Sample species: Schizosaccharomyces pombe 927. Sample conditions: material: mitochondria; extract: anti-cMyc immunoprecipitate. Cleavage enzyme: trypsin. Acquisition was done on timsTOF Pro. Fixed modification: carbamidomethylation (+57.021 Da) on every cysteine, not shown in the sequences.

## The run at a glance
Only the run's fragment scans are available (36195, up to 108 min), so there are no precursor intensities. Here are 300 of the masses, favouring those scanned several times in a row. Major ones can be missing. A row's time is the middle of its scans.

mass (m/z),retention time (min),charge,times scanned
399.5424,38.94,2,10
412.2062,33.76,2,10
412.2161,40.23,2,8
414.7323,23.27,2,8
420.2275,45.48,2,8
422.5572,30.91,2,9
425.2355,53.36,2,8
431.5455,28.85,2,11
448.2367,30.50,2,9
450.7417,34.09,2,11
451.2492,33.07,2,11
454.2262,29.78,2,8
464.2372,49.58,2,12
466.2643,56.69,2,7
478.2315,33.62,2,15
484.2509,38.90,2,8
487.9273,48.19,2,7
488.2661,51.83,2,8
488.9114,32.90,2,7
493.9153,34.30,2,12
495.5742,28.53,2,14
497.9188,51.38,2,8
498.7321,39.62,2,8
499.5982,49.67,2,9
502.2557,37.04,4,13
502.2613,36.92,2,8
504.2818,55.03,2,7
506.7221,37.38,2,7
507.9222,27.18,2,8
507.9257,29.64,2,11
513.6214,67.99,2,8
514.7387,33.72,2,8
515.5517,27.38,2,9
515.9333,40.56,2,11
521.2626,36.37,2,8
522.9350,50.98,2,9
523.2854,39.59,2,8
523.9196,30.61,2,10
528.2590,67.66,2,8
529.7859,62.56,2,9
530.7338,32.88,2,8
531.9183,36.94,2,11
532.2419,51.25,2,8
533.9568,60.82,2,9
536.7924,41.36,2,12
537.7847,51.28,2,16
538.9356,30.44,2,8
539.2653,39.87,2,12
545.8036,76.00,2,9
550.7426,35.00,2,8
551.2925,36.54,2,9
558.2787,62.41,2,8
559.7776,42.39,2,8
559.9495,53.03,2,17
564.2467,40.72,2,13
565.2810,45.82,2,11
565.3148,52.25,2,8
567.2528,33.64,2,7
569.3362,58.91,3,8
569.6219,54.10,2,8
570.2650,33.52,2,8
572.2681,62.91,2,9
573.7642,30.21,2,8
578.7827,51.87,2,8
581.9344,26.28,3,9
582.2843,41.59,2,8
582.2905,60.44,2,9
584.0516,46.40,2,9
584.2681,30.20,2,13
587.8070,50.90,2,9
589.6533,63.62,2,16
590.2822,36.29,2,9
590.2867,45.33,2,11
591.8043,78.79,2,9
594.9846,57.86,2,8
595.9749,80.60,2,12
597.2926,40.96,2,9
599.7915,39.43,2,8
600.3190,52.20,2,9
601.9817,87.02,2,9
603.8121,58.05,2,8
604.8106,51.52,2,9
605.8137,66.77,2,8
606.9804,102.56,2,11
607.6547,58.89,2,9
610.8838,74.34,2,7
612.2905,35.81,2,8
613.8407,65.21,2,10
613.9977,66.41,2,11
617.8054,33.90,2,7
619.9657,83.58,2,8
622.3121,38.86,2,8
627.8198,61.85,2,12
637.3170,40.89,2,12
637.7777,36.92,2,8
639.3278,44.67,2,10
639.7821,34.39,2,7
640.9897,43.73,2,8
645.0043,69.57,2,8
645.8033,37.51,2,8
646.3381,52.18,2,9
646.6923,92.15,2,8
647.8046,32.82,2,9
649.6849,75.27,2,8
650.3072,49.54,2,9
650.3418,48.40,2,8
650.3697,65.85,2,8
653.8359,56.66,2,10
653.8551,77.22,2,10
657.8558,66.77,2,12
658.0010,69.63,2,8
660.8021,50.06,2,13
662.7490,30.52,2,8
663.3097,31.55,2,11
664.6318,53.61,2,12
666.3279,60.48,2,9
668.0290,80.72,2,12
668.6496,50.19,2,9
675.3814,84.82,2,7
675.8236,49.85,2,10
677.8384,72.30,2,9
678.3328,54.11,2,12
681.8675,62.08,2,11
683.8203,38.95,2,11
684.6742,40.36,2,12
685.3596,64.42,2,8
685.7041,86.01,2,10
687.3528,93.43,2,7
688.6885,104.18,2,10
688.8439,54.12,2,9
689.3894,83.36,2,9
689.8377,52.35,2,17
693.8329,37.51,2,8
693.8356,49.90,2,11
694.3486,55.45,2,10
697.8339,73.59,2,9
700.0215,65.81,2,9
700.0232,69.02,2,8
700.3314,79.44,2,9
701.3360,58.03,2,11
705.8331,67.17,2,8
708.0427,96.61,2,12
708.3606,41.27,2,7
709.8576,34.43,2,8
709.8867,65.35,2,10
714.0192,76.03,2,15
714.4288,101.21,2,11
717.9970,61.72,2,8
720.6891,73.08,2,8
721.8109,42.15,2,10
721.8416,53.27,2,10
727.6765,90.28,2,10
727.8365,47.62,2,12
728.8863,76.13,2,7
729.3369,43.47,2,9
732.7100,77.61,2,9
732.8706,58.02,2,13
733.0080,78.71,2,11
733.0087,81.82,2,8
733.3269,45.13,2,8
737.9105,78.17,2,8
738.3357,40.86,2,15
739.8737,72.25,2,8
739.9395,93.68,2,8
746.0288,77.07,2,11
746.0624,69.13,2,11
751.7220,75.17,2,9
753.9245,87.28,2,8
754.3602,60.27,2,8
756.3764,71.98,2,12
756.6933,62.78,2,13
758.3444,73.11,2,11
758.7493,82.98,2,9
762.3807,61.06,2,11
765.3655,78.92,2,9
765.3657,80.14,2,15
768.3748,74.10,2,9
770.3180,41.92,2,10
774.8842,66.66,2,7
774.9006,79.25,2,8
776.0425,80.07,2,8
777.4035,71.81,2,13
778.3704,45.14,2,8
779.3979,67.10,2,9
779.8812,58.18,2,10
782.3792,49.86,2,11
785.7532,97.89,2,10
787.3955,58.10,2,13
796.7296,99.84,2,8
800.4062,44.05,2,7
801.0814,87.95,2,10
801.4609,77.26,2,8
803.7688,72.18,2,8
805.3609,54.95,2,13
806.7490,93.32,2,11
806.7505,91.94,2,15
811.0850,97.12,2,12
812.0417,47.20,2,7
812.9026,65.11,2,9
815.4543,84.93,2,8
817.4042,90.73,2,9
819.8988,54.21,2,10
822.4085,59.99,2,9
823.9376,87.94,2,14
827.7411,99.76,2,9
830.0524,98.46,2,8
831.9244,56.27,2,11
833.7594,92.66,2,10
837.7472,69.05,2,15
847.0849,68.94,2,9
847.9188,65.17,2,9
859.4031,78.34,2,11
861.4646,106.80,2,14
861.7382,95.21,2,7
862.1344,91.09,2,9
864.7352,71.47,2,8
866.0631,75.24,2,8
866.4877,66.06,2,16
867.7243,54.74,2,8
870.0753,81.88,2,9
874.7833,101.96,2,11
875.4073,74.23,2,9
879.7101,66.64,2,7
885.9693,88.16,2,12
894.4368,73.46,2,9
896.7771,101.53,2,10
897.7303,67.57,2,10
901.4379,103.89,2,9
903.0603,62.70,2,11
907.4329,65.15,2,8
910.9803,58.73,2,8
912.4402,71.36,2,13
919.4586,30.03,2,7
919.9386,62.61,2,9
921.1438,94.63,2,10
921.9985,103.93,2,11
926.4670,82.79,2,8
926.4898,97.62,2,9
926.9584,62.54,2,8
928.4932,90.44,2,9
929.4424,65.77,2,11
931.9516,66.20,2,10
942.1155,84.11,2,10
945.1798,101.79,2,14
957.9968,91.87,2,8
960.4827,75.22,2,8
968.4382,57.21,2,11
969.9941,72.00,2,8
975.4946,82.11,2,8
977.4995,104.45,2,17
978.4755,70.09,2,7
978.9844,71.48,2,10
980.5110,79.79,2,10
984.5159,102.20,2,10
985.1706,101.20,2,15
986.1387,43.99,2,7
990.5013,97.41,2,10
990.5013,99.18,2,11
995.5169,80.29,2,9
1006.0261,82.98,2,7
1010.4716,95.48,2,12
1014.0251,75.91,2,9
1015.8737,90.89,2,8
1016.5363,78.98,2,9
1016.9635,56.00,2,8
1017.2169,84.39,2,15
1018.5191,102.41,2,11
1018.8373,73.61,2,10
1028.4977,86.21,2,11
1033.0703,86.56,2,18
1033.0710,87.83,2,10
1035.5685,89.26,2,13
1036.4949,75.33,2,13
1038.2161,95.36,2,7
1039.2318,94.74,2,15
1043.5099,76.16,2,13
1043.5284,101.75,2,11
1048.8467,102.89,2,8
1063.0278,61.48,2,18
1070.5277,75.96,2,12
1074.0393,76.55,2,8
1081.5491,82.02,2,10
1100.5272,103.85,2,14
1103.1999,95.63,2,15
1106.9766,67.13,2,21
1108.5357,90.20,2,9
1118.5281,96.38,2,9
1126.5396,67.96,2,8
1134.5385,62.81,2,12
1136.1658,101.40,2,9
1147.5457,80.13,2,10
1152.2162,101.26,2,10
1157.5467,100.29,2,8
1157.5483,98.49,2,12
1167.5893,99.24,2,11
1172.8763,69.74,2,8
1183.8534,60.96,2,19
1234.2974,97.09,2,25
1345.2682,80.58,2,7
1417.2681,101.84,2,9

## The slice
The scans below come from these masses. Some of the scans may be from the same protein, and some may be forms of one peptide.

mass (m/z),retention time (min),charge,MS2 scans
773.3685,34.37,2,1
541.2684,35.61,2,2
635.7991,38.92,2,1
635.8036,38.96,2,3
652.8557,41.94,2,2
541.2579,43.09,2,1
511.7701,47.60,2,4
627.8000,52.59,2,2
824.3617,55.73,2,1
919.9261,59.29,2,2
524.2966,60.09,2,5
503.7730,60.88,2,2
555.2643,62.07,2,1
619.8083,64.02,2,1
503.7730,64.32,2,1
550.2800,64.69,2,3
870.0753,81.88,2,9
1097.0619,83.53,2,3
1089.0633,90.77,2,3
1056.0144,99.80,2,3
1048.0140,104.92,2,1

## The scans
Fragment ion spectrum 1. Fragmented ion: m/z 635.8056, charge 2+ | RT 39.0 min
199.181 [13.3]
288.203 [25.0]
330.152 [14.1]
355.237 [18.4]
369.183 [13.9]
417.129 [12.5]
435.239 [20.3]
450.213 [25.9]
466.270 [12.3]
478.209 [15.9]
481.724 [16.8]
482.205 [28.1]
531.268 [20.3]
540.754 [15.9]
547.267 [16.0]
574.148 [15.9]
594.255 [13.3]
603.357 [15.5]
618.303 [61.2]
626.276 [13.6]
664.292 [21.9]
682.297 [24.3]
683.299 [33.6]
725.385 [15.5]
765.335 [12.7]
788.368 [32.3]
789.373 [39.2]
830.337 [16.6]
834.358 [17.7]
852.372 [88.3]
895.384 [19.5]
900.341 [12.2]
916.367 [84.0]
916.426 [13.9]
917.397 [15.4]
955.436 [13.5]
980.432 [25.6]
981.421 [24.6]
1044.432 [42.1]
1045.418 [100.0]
Sequence: LIQSM[Oxidation]SCM[Oxidation]LR, firm
Peaks accounted for: {"a2": 199.181, "y2": 288.203, "b3": 355.237, "y3": 435.239, "y4-CH4SO": 531.268, "y5-CH4SO": 618.303, "y5-H2O": 664.292, "y5": 682.297, "y6-CH4SO": 765.335, "y7-CH4SO": 852.372, "y7": 916.367, "y8-CH4SO": 980.432, "y8": 1044.432}

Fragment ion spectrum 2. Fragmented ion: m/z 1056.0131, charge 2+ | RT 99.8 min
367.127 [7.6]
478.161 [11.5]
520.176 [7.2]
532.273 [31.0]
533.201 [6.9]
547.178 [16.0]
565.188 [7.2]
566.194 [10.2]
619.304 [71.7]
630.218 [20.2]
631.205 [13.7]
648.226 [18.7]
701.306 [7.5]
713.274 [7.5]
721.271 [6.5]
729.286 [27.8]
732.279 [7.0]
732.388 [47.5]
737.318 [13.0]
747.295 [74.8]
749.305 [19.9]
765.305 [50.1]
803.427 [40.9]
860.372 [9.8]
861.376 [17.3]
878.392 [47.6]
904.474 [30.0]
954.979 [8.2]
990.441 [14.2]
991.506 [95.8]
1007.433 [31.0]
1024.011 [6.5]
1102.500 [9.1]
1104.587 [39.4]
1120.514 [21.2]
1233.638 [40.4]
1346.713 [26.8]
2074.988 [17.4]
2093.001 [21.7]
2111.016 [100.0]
Sequence: DSM[Oxidation]QSTVLEISTALSEIDR, firm
Peaks accounted for: {"b4": 478.161, "y4": 532.273, "b5-H2O": 547.178, "b5": 565.188, "y5": 619.304, "b6-H2O": 648.226, "b7-CH4SO": 701.306, "y6": 732.388, "a7": 737.318, "b7-H2O": 747.295, "b7": 765.305, "y7": 803.427, "b8-H2O": 860.372, "b8-NH3": 861.376, "b8": 878.392, "y8": 904.474, "y17^2": 954.979, "y9": 991.506, "b9": 1007.433, "parent-CH4SO^2": 1024.011, "b10-H2O": 1102.500, "y10": 1104.587, "b10": 1120.514, "y11": 1233.638, "y12": 1346.713, "parent": 2111.016}

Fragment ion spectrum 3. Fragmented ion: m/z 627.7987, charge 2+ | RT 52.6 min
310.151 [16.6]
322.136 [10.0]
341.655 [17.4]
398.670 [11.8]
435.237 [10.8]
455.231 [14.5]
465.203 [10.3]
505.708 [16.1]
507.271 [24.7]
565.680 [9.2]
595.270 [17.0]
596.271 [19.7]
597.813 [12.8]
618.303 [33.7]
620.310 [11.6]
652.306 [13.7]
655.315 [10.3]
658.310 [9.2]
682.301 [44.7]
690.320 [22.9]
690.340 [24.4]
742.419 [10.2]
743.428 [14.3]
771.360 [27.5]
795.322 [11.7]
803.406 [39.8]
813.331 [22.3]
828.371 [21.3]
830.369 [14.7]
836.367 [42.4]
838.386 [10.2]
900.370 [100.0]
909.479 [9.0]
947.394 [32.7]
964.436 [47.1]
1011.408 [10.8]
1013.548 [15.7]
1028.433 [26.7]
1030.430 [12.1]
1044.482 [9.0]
Relative to scan 1, the neutral mass is about 16.01 Da lighter. Recurring here: that scan's y3 and y5. Shifted by that mass: that scan's y7 to 900.370, y8 to 1028.433.
Sequence: LIQSMSCM[Oxidation]LR, firm
Peaks accounted for: {"y5^2": 341.655, "y3": 435.237, "y8-H2O^2": 505.708, "y4": 595.270, "y5-CH4SO": 618.303, "y5": 682.301, "y7": 900.370, "y8-CH4SO": 964.436, "y8-NH3": 1011.408, "y8": 1028.433}

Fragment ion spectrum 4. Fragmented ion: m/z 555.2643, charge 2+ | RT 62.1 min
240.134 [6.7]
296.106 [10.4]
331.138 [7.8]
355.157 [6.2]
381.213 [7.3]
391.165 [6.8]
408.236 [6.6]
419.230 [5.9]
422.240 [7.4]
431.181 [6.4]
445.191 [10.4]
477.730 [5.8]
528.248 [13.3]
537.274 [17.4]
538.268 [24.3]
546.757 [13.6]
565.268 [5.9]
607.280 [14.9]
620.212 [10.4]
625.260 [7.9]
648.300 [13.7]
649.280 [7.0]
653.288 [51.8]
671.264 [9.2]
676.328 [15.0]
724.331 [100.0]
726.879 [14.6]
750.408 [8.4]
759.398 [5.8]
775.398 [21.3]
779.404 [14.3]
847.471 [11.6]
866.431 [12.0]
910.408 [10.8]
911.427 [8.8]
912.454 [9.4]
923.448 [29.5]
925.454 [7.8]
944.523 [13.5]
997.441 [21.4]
Sequence: WGSLEDFQK, firm
Peaks accounted for: {"b3": 331.138, "internal DFQ": 391.165, "y3": 422.240, "internal SLED": 445.191, "y4": 537.274, "parent-NH3^2": 546.757, "y5-H2O": 648.300, "y5-NH3": 649.280, "y6": 779.404, "y7": 866.431, "y8": 923.448}
Likely interfering peptide: LSWADSFER, charge 2, m/z 555.76; its peaks: y4 538.268, y5 653.288, y6 724.331, y7 910.408, y8 997.441

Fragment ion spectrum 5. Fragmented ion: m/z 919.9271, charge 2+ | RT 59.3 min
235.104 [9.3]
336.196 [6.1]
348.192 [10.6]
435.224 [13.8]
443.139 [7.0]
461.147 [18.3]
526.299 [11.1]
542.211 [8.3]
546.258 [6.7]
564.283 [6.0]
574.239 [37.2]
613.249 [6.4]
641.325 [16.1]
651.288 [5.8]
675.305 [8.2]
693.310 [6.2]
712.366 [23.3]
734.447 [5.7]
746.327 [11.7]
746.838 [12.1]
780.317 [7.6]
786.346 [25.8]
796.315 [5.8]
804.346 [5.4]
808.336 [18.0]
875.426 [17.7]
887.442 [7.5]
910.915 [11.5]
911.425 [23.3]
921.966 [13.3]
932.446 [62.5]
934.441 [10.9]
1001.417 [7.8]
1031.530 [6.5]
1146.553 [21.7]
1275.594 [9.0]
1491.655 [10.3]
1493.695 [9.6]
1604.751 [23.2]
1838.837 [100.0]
Sequence: AYISEEDVGYADEIHK, firm
Peaks accounted for: {"b2": 235.104, "b3": 348.192, "b4": 435.224, "y4": 526.299, "b5-H2O": 546.258, "y5": 641.325, "b6-H2O": 675.305, "b6": 693.310, "y6": 712.366, "y13^2": 746.327, "b7": 808.336, "y7": 875.426, "parent-H2O^2": 910.915, "parent-NH3^2": 911.425, "y8": 932.446, "y9": 1031.530, "y10": 1146.553, "y11": 1275.594, "y13": 1491.655, "y14": 1604.751, "parent": 1838.837}

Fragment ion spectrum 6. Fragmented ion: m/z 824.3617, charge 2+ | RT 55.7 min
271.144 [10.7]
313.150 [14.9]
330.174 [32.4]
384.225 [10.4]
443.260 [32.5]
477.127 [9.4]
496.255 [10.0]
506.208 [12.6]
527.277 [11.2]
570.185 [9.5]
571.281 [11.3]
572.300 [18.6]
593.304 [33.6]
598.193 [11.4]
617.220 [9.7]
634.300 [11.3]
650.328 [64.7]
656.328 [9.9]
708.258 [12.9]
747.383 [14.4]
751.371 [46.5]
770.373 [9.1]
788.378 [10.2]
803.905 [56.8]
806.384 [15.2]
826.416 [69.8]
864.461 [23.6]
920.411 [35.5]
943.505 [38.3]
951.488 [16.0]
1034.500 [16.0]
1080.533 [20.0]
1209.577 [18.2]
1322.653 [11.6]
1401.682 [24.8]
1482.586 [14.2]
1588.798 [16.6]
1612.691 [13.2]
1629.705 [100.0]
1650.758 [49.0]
Sequence: QCYYLDSFHTGEK, tentative
Peaks accounted for: {"y5": 571.281, "b4-NH3": 598.193, "y8": 920.411}

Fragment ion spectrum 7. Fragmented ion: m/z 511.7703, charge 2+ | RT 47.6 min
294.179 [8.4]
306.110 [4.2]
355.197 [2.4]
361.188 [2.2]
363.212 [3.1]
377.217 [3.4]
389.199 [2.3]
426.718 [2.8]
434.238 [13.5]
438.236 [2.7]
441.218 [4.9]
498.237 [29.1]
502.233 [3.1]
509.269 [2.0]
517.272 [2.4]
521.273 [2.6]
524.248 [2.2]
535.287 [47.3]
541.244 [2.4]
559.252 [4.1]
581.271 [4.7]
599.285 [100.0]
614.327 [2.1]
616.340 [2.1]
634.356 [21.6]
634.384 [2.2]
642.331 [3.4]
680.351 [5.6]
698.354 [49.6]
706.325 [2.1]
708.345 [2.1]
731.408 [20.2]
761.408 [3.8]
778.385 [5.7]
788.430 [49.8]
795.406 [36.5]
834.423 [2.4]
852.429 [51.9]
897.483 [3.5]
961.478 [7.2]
Sequence: AVGPVTGM[Oxidation]FK, firm
Peaks accounted for: {"y2": 294.179, "internal TGM[Oxidation]": 306.110, "internal GPVT": 355.197, "y3-CH4SO": 377.217, "y7-H2O^2": 389.199, "y8^2": 426.718, "y4-CH4SO": 434.238, "y3": 441.218, "y4": 498.237, "internal PVTGM[Oxidation]": 502.233, "y5-CH4SO": 535.287, "y5-H2O": 581.271, "y5": 599.285, "y6-CH4SO": 634.356, "y6": 698.354, "y7-CH4SO": 731.408, "y7-NH3": 778.385, "y8-CH4SO": 788.430, "y7": 795.406, "y8-H2O": 834.423, "y8": 852.429}

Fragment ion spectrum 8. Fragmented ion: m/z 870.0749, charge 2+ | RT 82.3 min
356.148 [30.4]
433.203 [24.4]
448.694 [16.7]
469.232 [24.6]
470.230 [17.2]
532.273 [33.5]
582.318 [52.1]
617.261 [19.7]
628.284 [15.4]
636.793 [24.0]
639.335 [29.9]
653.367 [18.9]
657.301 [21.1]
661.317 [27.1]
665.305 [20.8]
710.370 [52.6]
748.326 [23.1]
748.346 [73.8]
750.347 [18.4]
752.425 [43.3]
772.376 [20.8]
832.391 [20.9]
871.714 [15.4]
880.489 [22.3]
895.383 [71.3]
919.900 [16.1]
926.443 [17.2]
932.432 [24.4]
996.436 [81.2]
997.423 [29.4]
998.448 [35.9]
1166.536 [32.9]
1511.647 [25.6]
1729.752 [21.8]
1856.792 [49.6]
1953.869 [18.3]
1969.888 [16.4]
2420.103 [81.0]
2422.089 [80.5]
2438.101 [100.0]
Sequence: none found

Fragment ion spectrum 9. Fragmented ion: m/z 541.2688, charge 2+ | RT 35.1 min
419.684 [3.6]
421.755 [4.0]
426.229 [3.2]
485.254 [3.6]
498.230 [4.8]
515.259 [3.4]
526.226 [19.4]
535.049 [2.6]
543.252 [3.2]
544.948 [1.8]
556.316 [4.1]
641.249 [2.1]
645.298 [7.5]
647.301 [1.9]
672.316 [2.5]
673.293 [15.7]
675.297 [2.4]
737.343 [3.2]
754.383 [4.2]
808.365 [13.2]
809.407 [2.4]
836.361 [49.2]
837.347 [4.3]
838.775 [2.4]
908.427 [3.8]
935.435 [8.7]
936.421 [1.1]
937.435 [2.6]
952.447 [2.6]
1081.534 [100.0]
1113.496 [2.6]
Sequence: [Gln->pyro-Glu]-QREEFYVK, firm
Peaks accounted for: {"a4": 498.230, "b4": 526.226, "y4": 556.316, "a5": 645.298, "b5": 673.293, "a6": 808.365, "b6": 836.361, "b7": 935.435, "parent": 1081.534}

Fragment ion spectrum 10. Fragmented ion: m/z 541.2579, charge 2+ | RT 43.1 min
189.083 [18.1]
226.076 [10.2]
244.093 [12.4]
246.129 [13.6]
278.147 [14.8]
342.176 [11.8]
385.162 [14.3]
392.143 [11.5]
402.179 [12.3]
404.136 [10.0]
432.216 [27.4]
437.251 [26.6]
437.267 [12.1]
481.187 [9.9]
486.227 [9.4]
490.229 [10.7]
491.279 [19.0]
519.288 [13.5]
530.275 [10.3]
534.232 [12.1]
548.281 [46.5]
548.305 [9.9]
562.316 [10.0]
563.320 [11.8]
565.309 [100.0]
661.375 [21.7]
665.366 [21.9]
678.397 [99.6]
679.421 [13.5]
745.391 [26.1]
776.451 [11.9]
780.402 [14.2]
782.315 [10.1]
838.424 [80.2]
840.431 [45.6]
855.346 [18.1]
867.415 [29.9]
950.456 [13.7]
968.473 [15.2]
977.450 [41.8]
Sequence: NECLQVYR, firm
Peaks accounted for: {"b2": 244.093, "internal CLQ": 402.179, "y3": 437.251, "y4-NH3": 548.281, "y4": 565.309, "y5": 678.397, "y6": 838.424}

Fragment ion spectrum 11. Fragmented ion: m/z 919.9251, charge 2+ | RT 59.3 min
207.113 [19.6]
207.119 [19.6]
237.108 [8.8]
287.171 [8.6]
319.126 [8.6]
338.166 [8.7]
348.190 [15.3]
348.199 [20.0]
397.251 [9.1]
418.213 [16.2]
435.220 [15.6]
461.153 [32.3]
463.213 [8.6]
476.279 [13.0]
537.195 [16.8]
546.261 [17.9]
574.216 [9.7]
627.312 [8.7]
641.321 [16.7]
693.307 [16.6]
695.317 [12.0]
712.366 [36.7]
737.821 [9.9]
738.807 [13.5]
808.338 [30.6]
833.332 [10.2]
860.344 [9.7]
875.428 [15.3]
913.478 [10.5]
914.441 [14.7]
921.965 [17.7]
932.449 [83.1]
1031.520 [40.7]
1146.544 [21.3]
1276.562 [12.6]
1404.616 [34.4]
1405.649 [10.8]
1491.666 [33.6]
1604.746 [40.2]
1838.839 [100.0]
The same precursor as scan 5 and at about the same time. The peaks in common include that scan's y5, y6, y7, y8, y9, y10, y13 and y14.
Sequence: AYISEEDVGYADEIHK, firm
Peaks accounted for: {"a2": 207.113, "b3": 348.190, "y3": 397.251, "b4": 435.220, "internal SEED": 461.153, "b5-H2O": 546.261, "y5": 641.321, "b6": 693.307, "y6": 712.366, "y13-NH3^2": 737.821, "b7": 808.338, "y7": 875.428, "y8-H2O": 914.441, "y8": 932.449, "y9": 1031.520, "y10": 1146.544, "y12": 1404.616, "y13": 1491.666, "y14": 1604.746, "parent": 1838.839}

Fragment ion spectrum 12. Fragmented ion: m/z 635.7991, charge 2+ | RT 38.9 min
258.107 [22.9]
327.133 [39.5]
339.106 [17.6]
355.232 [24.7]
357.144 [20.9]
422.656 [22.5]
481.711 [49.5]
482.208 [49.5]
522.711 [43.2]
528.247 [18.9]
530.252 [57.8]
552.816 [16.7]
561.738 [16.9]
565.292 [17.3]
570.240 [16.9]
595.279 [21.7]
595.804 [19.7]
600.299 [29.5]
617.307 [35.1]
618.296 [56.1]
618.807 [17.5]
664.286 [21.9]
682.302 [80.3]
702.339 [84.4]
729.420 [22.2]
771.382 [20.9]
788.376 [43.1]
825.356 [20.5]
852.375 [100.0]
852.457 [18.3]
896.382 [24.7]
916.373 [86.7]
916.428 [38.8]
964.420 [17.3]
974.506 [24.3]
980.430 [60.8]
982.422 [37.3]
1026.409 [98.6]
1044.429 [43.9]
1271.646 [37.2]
The same precursor as scan 1 and at about the same time. The peaks in common include that scan's b3, y5, y7 and y8.
Sequence: LIQSM[Oxidation]SCM[Oxidation]LR, good
Peaks accounted for: {"b3": 355.232, "y8^2": 522.711, "y4": 595.279, "y5-H2O": 664.286, "y5": 682.302, "y7-CH4SO": 852.375, "y7": 916.373, "y8-CH4SO": 980.430, "y8-H2O": 1026.409, "y8": 1044.429}

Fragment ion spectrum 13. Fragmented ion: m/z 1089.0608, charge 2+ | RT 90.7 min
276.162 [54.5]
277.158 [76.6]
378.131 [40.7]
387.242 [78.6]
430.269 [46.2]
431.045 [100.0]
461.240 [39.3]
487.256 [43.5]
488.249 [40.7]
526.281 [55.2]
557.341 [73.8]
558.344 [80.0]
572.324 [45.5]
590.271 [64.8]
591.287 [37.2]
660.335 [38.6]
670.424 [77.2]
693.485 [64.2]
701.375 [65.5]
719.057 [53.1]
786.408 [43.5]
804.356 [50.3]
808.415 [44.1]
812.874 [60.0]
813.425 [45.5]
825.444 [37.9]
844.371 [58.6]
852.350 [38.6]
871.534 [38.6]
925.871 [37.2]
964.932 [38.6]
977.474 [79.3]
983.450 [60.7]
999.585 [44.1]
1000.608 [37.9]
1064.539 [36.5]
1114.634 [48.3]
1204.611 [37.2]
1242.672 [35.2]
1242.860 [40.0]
Sequence: IVTM[Oxidation]EITMENELSLPALTR, tentative or IVTMEITM[Oxidation]ENELSLPALTR, speculative
Fragments explained for the leading candidate: {"y2": 276.162, "b4": 461.240, "y5": 557.341, "y6": 670.424, "b7-H2O": 786.408, "y9": 999.585, "y11": 1242.672}

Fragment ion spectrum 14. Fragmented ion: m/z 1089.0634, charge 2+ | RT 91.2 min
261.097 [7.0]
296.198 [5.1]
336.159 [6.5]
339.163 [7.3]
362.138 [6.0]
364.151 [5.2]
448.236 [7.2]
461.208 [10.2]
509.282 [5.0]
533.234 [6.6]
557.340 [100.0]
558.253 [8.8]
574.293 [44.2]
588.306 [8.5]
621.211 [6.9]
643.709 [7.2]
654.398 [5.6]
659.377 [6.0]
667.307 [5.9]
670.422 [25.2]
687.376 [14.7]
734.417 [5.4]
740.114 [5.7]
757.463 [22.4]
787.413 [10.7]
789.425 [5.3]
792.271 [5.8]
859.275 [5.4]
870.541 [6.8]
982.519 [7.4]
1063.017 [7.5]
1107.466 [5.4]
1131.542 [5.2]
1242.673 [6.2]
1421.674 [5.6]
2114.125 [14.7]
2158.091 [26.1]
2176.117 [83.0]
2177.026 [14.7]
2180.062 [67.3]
Sequence: IVTMEITM[Oxidation]ENELSLPALTR, good
Peaks accounted for: {"b3-H2O": 296.198, "internal TME": 362.138, "internal VTME": 461.208, "y5": 557.340, "b5": 574.293, "a6": 659.377, "y6": 670.422, "b6": 687.376, "y7": 757.463, "y8": 870.541, "y11": 1242.673}

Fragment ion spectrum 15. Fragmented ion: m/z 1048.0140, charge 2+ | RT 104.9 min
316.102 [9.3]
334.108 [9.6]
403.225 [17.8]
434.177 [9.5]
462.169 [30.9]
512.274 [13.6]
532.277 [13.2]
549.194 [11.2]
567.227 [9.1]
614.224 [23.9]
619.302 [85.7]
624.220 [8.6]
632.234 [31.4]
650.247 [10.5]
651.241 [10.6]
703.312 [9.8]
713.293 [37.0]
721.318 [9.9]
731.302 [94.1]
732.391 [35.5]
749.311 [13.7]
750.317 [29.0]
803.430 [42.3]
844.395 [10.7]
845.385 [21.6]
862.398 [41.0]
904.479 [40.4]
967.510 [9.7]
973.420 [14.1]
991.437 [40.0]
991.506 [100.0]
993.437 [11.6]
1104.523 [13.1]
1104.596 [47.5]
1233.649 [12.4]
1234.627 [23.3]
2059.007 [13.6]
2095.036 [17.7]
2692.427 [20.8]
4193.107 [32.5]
Compared with scan 2, this peptide measures about 16.00 Da lighter. The peaks in common include that scan's y4, y5, y6, y7, y8, y9, y10 and y11. Moved by the same mass: that scan's b4 to 462.169, b5 to 549.194, b7 to 749.311, b8 to 862.398, b9 to 991.437.
Sequence: DSMQSTVLEISTALSEIDR, firm
Peaks accounted for: {"b3-H2O": 316.102, "b3": 334.108, "y3": 403.225, "b4": 462.169, "y4": 532.277, "b5": 549.194, "y5": 619.302, "b6-H2O": 632.234, "b6": 650.247, "a7": 721.318, "b7-H2O": 731.302, "y6": 732.391, "b7": 749.311, "y7": 803.430, "b8-H2O": 844.395, "b8-NH3": 845.385, "b8": 862.398, "y8": 904.479, "b9-H2O": 973.420, "b9": 991.437, "y9": 991.506, "b10": 1104.523, "y10": 1104.596, "y11": 1233.649, "parent": 2095.036}

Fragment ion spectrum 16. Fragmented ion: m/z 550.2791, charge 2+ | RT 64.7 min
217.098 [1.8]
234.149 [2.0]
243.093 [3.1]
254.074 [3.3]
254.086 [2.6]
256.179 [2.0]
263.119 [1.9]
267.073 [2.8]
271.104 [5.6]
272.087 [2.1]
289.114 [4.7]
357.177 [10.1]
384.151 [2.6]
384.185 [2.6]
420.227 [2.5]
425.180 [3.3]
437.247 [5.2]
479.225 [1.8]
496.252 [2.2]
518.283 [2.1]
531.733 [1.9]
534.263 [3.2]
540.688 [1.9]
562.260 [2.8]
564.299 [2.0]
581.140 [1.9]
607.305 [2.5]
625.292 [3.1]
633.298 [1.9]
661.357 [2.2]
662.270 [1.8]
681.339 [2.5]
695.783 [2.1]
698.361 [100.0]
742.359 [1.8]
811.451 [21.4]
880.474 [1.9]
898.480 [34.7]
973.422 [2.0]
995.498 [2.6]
Sequence: SNSIFNYVR, firm
Peaks accounted for: {"y2-H2O": 256.179, "b3-H2O": 271.104, "b3-NH3": 272.087, "b3": 289.114, "b4-H2O": 384.185, "y3-NH3": 420.227, "internal FNY": 425.180, "y3": 437.247, "y4-NH3": 534.263, "y5-NH3": 681.339, "y5": 698.361, "y6": 811.451, "y7-H2O": 880.474, "y7": 898.480, "y8-NH3": 995.498}

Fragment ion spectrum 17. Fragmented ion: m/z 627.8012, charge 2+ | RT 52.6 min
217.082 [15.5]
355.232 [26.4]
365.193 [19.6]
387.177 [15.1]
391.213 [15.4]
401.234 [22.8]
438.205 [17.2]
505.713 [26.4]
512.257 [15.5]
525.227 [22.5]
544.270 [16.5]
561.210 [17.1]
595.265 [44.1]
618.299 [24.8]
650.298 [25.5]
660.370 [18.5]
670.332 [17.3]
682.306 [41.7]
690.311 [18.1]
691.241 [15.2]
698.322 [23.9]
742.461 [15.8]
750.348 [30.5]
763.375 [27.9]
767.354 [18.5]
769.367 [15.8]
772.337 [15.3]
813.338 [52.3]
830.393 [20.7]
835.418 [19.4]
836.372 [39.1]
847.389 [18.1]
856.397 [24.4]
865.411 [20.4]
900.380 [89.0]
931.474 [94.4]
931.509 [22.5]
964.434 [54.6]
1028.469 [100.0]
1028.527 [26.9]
Sequence: LIQSMSCM[Oxidation]LR, good
Peaks accounted for: {"b3": 355.232, "y8-H2O^2": 505.713, "y4": 595.265, "y5-CH4SO": 618.299, "y6": 813.338, "y7-CH4SO": 836.372, "y8-CH4SO": 964.434}

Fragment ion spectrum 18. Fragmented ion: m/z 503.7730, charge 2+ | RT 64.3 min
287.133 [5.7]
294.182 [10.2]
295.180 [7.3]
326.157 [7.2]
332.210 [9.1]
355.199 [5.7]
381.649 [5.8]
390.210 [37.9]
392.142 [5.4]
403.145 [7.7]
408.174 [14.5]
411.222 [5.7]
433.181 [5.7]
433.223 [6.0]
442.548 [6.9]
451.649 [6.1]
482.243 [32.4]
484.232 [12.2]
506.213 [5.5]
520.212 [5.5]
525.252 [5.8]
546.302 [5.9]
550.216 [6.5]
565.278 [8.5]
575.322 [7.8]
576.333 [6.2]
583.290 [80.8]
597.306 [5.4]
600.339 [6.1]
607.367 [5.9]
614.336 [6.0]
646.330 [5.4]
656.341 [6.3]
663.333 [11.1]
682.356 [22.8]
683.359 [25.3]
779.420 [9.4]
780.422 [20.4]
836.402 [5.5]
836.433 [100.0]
Against scan 7, this peptide measures about 15.99 Da lighter. Recurring here: that scan's y2. Shifted by that mass: that scan's y4 to 482.243, y5 to 583.290, y6 to 682.356, y8 to 836.433.
Sequence: AVGPVTGMFK, firm
Peaks accounted for: {"y2": 294.182, "internal GPVT": 355.199, "y7^2": 390.210, "y4": 482.243, "y5-H2O": 565.278, "y5": 583.290, "y6": 682.356, "y8": 836.433}

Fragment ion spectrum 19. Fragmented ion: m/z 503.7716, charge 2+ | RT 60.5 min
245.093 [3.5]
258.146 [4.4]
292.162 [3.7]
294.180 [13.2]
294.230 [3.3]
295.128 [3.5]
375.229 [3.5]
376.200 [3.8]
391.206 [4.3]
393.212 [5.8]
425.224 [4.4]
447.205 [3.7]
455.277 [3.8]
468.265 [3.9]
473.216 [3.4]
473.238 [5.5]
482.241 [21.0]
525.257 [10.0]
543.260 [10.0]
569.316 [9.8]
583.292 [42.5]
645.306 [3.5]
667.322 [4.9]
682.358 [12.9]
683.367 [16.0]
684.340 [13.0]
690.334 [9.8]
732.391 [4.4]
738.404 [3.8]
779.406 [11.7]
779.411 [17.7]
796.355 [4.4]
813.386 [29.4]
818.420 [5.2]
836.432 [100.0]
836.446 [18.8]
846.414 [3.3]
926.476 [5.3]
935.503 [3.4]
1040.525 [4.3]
Same precursor as scan 18, but 4 min earlier. The peaks in common include scan 18's y2, y4, y5, y6 and y8.
Sequence: AVGPVTGMFK, firm
Peaks accounted for: {"internal VTG": 258.146, "y2": 294.180, "y3": 425.224, "y4": 482.241, "y5": 583.292, "y6": 682.358, "y7": 779.411, "y8-H2O": 818.420, "y8": 836.432, "y9": 935.503}

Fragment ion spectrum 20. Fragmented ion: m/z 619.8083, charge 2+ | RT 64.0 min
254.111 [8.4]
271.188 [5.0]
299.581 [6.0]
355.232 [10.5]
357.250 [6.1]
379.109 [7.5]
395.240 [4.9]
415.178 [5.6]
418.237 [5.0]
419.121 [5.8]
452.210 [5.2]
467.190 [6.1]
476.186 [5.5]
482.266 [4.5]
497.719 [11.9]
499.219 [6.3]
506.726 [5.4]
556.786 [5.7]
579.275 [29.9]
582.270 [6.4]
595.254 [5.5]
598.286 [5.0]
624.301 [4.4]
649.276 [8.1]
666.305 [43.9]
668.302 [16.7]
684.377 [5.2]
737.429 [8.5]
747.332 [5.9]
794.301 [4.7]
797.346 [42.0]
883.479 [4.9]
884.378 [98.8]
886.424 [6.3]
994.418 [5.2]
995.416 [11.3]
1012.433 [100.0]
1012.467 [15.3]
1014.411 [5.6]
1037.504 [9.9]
Relative to scan 3, the neutral mass is about 15.98 Da lighter. Moved by the same mass: that scan's y4 to 579.275, y5 to 666.305, y7 to 884.378, y8 to 1012.433.
Sequence: LIQSMSCMLR, firm
Peaks accounted for: {"b3": 355.232, "internal MSC": 379.109, "y8-H2O^2": 497.719, "y8^2": 506.726, "y4": 579.275, "y5-NH3": 649.276, "y5": 666.305, "y6": 797.346, "y7": 884.378, "y8-H2O": 994.418, "y8-NH3": 995.416, "y8": 1012.433}

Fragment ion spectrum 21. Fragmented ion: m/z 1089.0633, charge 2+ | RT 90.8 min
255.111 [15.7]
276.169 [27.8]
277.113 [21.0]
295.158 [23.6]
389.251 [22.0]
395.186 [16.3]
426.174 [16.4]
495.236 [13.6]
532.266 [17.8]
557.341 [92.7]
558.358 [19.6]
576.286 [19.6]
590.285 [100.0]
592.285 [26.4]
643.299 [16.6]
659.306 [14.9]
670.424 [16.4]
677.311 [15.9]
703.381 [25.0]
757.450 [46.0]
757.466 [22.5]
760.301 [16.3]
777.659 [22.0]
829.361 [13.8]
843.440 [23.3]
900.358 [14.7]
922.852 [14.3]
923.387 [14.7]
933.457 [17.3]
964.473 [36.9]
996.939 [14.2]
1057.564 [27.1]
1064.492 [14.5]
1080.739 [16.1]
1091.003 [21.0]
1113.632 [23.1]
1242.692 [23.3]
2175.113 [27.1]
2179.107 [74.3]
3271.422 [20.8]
The same precursor as scan 14 and at about the same time. A modification may sit on another residue here, which would move the fragments between the two sites. The peaks in common include that scan's y5, y6, y7 and y11.
Sequence: IVTM[Oxidation]EITMENELSLPALTR, firm
Peaks accounted for: {"y2": 276.169, "y3": 389.251, "y5": 557.341, "b5": 590.285, "y6": 670.424, "b6": 703.381, "y7": 757.450, "b9": 1064.492, "y10": 1113.632, "y11": 1242.692}

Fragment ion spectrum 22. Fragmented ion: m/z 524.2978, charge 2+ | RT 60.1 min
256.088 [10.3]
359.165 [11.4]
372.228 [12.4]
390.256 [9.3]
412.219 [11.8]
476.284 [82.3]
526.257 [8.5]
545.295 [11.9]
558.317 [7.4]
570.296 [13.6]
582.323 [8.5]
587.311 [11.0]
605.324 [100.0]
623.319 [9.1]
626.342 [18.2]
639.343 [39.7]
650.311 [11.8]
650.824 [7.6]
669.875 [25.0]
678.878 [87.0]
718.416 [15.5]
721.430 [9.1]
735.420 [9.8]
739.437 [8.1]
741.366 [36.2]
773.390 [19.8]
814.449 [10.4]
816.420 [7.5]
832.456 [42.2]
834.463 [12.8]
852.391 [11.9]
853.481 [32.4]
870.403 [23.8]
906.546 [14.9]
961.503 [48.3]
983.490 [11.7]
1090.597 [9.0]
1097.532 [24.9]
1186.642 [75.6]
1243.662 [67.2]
Sequence: SKNNESLKK, tentative
Peaks accounted for: {"y6": 718.416, "b7": 773.390, "y7-H2O": 814.449, "y7": 832.456}

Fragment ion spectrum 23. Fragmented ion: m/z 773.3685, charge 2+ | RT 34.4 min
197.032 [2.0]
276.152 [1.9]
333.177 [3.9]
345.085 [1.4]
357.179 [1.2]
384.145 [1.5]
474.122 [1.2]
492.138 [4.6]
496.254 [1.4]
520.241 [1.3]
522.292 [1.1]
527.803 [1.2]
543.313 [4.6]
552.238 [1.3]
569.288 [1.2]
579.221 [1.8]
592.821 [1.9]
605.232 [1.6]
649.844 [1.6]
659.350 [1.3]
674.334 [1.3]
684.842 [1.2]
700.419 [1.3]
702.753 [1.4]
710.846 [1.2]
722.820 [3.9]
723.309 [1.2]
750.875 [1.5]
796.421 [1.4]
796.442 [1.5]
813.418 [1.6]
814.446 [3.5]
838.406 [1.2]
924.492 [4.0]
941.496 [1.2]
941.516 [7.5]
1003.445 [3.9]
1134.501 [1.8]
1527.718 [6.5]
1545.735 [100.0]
Sequence: SCDEIQNRPLGEK, firm
Peaks accounted for: {"y2": 276.152, "y3": 333.177, "b3-H2O": 345.085, "b4-H2O": 474.122, "b4": 492.138, "y9^2": 527.803, "y5": 543.313, "b5": 605.232, "y11^2": 649.844, "y7-NH3": 796.421, "y8-NH3": 924.492, "y8": 941.516, "b8": 1003.445, "parent": 1545.735}

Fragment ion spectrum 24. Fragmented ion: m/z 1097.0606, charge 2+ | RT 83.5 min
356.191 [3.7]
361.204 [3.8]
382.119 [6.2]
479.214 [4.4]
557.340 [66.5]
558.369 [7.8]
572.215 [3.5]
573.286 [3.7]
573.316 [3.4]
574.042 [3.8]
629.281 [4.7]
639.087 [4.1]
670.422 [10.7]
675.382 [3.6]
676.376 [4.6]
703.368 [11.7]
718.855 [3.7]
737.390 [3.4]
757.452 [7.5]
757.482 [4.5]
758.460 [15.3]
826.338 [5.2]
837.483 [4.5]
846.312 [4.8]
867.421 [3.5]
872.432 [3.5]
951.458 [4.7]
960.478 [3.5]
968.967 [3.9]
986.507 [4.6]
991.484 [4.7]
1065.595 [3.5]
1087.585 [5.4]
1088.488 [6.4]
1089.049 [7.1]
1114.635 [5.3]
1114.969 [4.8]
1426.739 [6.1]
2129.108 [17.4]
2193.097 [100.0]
Compared with scan 14, this peptide measures about 15.99 Da heavier. Recurring here: scan 14's y5, y6 and y7. Shifted by that mass: that scan's b6 to 703.368.
Sequence: IVTM[Oxidation]EITM[Oxidation]ENELSLPALTR, good
Peaks accounted for: {"y5": 557.340, "y6": 670.422, "b6": 703.368, "y7": 757.452, "b8": 951.458, "parent": 2193.097}

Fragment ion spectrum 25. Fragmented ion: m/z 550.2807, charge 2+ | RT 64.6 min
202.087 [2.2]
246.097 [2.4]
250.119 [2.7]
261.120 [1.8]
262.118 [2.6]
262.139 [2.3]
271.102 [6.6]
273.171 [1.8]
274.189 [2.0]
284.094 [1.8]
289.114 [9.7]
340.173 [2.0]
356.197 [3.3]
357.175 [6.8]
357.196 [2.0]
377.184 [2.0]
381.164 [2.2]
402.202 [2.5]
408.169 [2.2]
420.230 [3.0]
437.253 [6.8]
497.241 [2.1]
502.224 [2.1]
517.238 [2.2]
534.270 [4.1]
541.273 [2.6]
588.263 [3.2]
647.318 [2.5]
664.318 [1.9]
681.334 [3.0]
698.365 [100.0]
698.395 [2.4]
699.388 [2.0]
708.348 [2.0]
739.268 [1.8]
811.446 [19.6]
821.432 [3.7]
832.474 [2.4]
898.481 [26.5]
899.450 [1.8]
Same precursor as scan 16 and at about the same time. Shared peaks include scan 16's b3, y3, y5, y6 and y7.
Sequence: SNSIFNYVR, firm
Peaks accounted for: {"a3": 261.120, "internal FN": 262.118, "b3-H2O": 271.102, "y2": 274.189, "b3": 289.114, "internal NYV": 377.184, "b4": 402.202, "y3-NH3": 420.230, "y3": 437.253, "y4-NH3": 534.270, "parent-H2O^2": 541.273, "y5-NH3": 681.334, "y5": 698.365, "y6": 811.446, "y7": 898.481}

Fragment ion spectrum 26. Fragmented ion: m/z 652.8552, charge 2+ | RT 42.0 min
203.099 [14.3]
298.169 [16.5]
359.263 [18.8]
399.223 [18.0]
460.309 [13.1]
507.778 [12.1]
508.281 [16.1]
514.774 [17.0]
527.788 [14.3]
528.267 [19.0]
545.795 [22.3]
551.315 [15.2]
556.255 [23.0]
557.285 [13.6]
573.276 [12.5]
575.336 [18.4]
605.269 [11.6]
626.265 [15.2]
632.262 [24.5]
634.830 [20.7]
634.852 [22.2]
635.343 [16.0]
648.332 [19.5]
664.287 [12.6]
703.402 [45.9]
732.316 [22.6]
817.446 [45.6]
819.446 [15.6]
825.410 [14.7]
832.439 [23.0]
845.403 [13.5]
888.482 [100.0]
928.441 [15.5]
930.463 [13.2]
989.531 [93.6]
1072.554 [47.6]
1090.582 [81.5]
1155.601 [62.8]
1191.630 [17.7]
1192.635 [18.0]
Sequence: ITTTANQDTIVK, firm
Peaks accounted for: {"y3": 359.263, "b4-H2O": 399.223, "y4": 460.309, "y10^2": 545.795, "y5": 575.336, "y6": 703.402, "y7": 817.446, "b8": 845.403, "y8": 888.482, "b9-H2O": 928.441, "y9": 989.531, "y10-H2O": 1072.554, "y10": 1090.582, "y11": 1191.630, "y11 iso1": 1192.635}

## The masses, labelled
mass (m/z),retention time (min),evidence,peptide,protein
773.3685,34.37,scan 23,SCDEIQNRPLGEK,SPCC2H8.04
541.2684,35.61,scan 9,[Gln->pyro-Glu]-QREEFYVK,cox9
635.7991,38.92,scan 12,LIQSM[Oxidation]SCM[Oxidation]LR,SPCC2H8.04
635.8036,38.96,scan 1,LIQSM[Oxidation]SCM[Oxidation]LR,SPCC2H8.04
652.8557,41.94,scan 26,ITTTANQDTIVK,sod2
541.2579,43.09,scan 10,NECLQVYR,SPCC2H8.04
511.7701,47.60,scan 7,AVGPVTGM[Oxidation]FK,cox9
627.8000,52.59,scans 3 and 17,LIQSMSCM[Oxidation]LR,SPCC2H8.04
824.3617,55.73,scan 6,QCYYLDSFHTGEK (uncertain),"SPAC17A5.08, if the peptide is right"
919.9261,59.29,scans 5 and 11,AYISEEDVGYADEIHK,SPCC2H8.04
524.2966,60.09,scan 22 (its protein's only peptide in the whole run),SKNNESLKK (uncertain),"cid14, if the peptide is right (rests on one peptide)"
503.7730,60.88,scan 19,AVGPVTGMFK,cox9
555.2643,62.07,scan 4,WGSLEDFQK,sod2
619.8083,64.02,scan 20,LIQSMSCMLR,SPCC2H8.04
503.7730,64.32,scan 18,AVGPVTGMFK,cox9
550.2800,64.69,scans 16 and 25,SNSIFNYVR,SPCC2H8.04
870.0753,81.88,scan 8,no label,-
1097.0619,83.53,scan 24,IVTM[Oxidation]EITM[Oxidation]ENELSLPALTR,SPAC17A5.08
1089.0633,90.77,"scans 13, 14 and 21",IVTM[Oxidation]EITMENELSLPALTR,SPAC17A5.08
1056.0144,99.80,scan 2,DSM[Oxidation]QSTVLEISTALSEIDR,SPAC17A5.08
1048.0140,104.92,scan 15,DSMQSTVLEISTALSEIDR,SPAC17A5.08

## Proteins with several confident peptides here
- Scans 1, 3, 5, 10, 11, 12, 16, 17, 20, 23 and 25: 5 peptides of Uncharacterized protein C2H8.04 (SPCC2H8.04, Q9Y7R1). These scans cover residues 15-22, 27-39, 122-130, 176-185 and 196-211 of its 266 residues.
- Scans 2, 13, 14, 15, 21 and 24: 2 peptides of Uncharacterized membrane protein C17A5.08 (SPAC17A5.08, O13770). These scans cover residues 108-126 and 135-153 of its 210 residues. Scan 6 may belong here too.
- Scans 4 and 26: 2 peptides of Superoxide dismutase [Mn], mitochondrial (sod2, Q9UQX0). These scans cover residues 127-135 and 162-173 of its 218 residues.
- Scans 7, 9, 18 and 19: 2 peptides of Cytochrome c oxidase subunit 9, mitochondrial (cox9, O94705). These scans cover residues 2-11 and 43-50 of its 58 residues.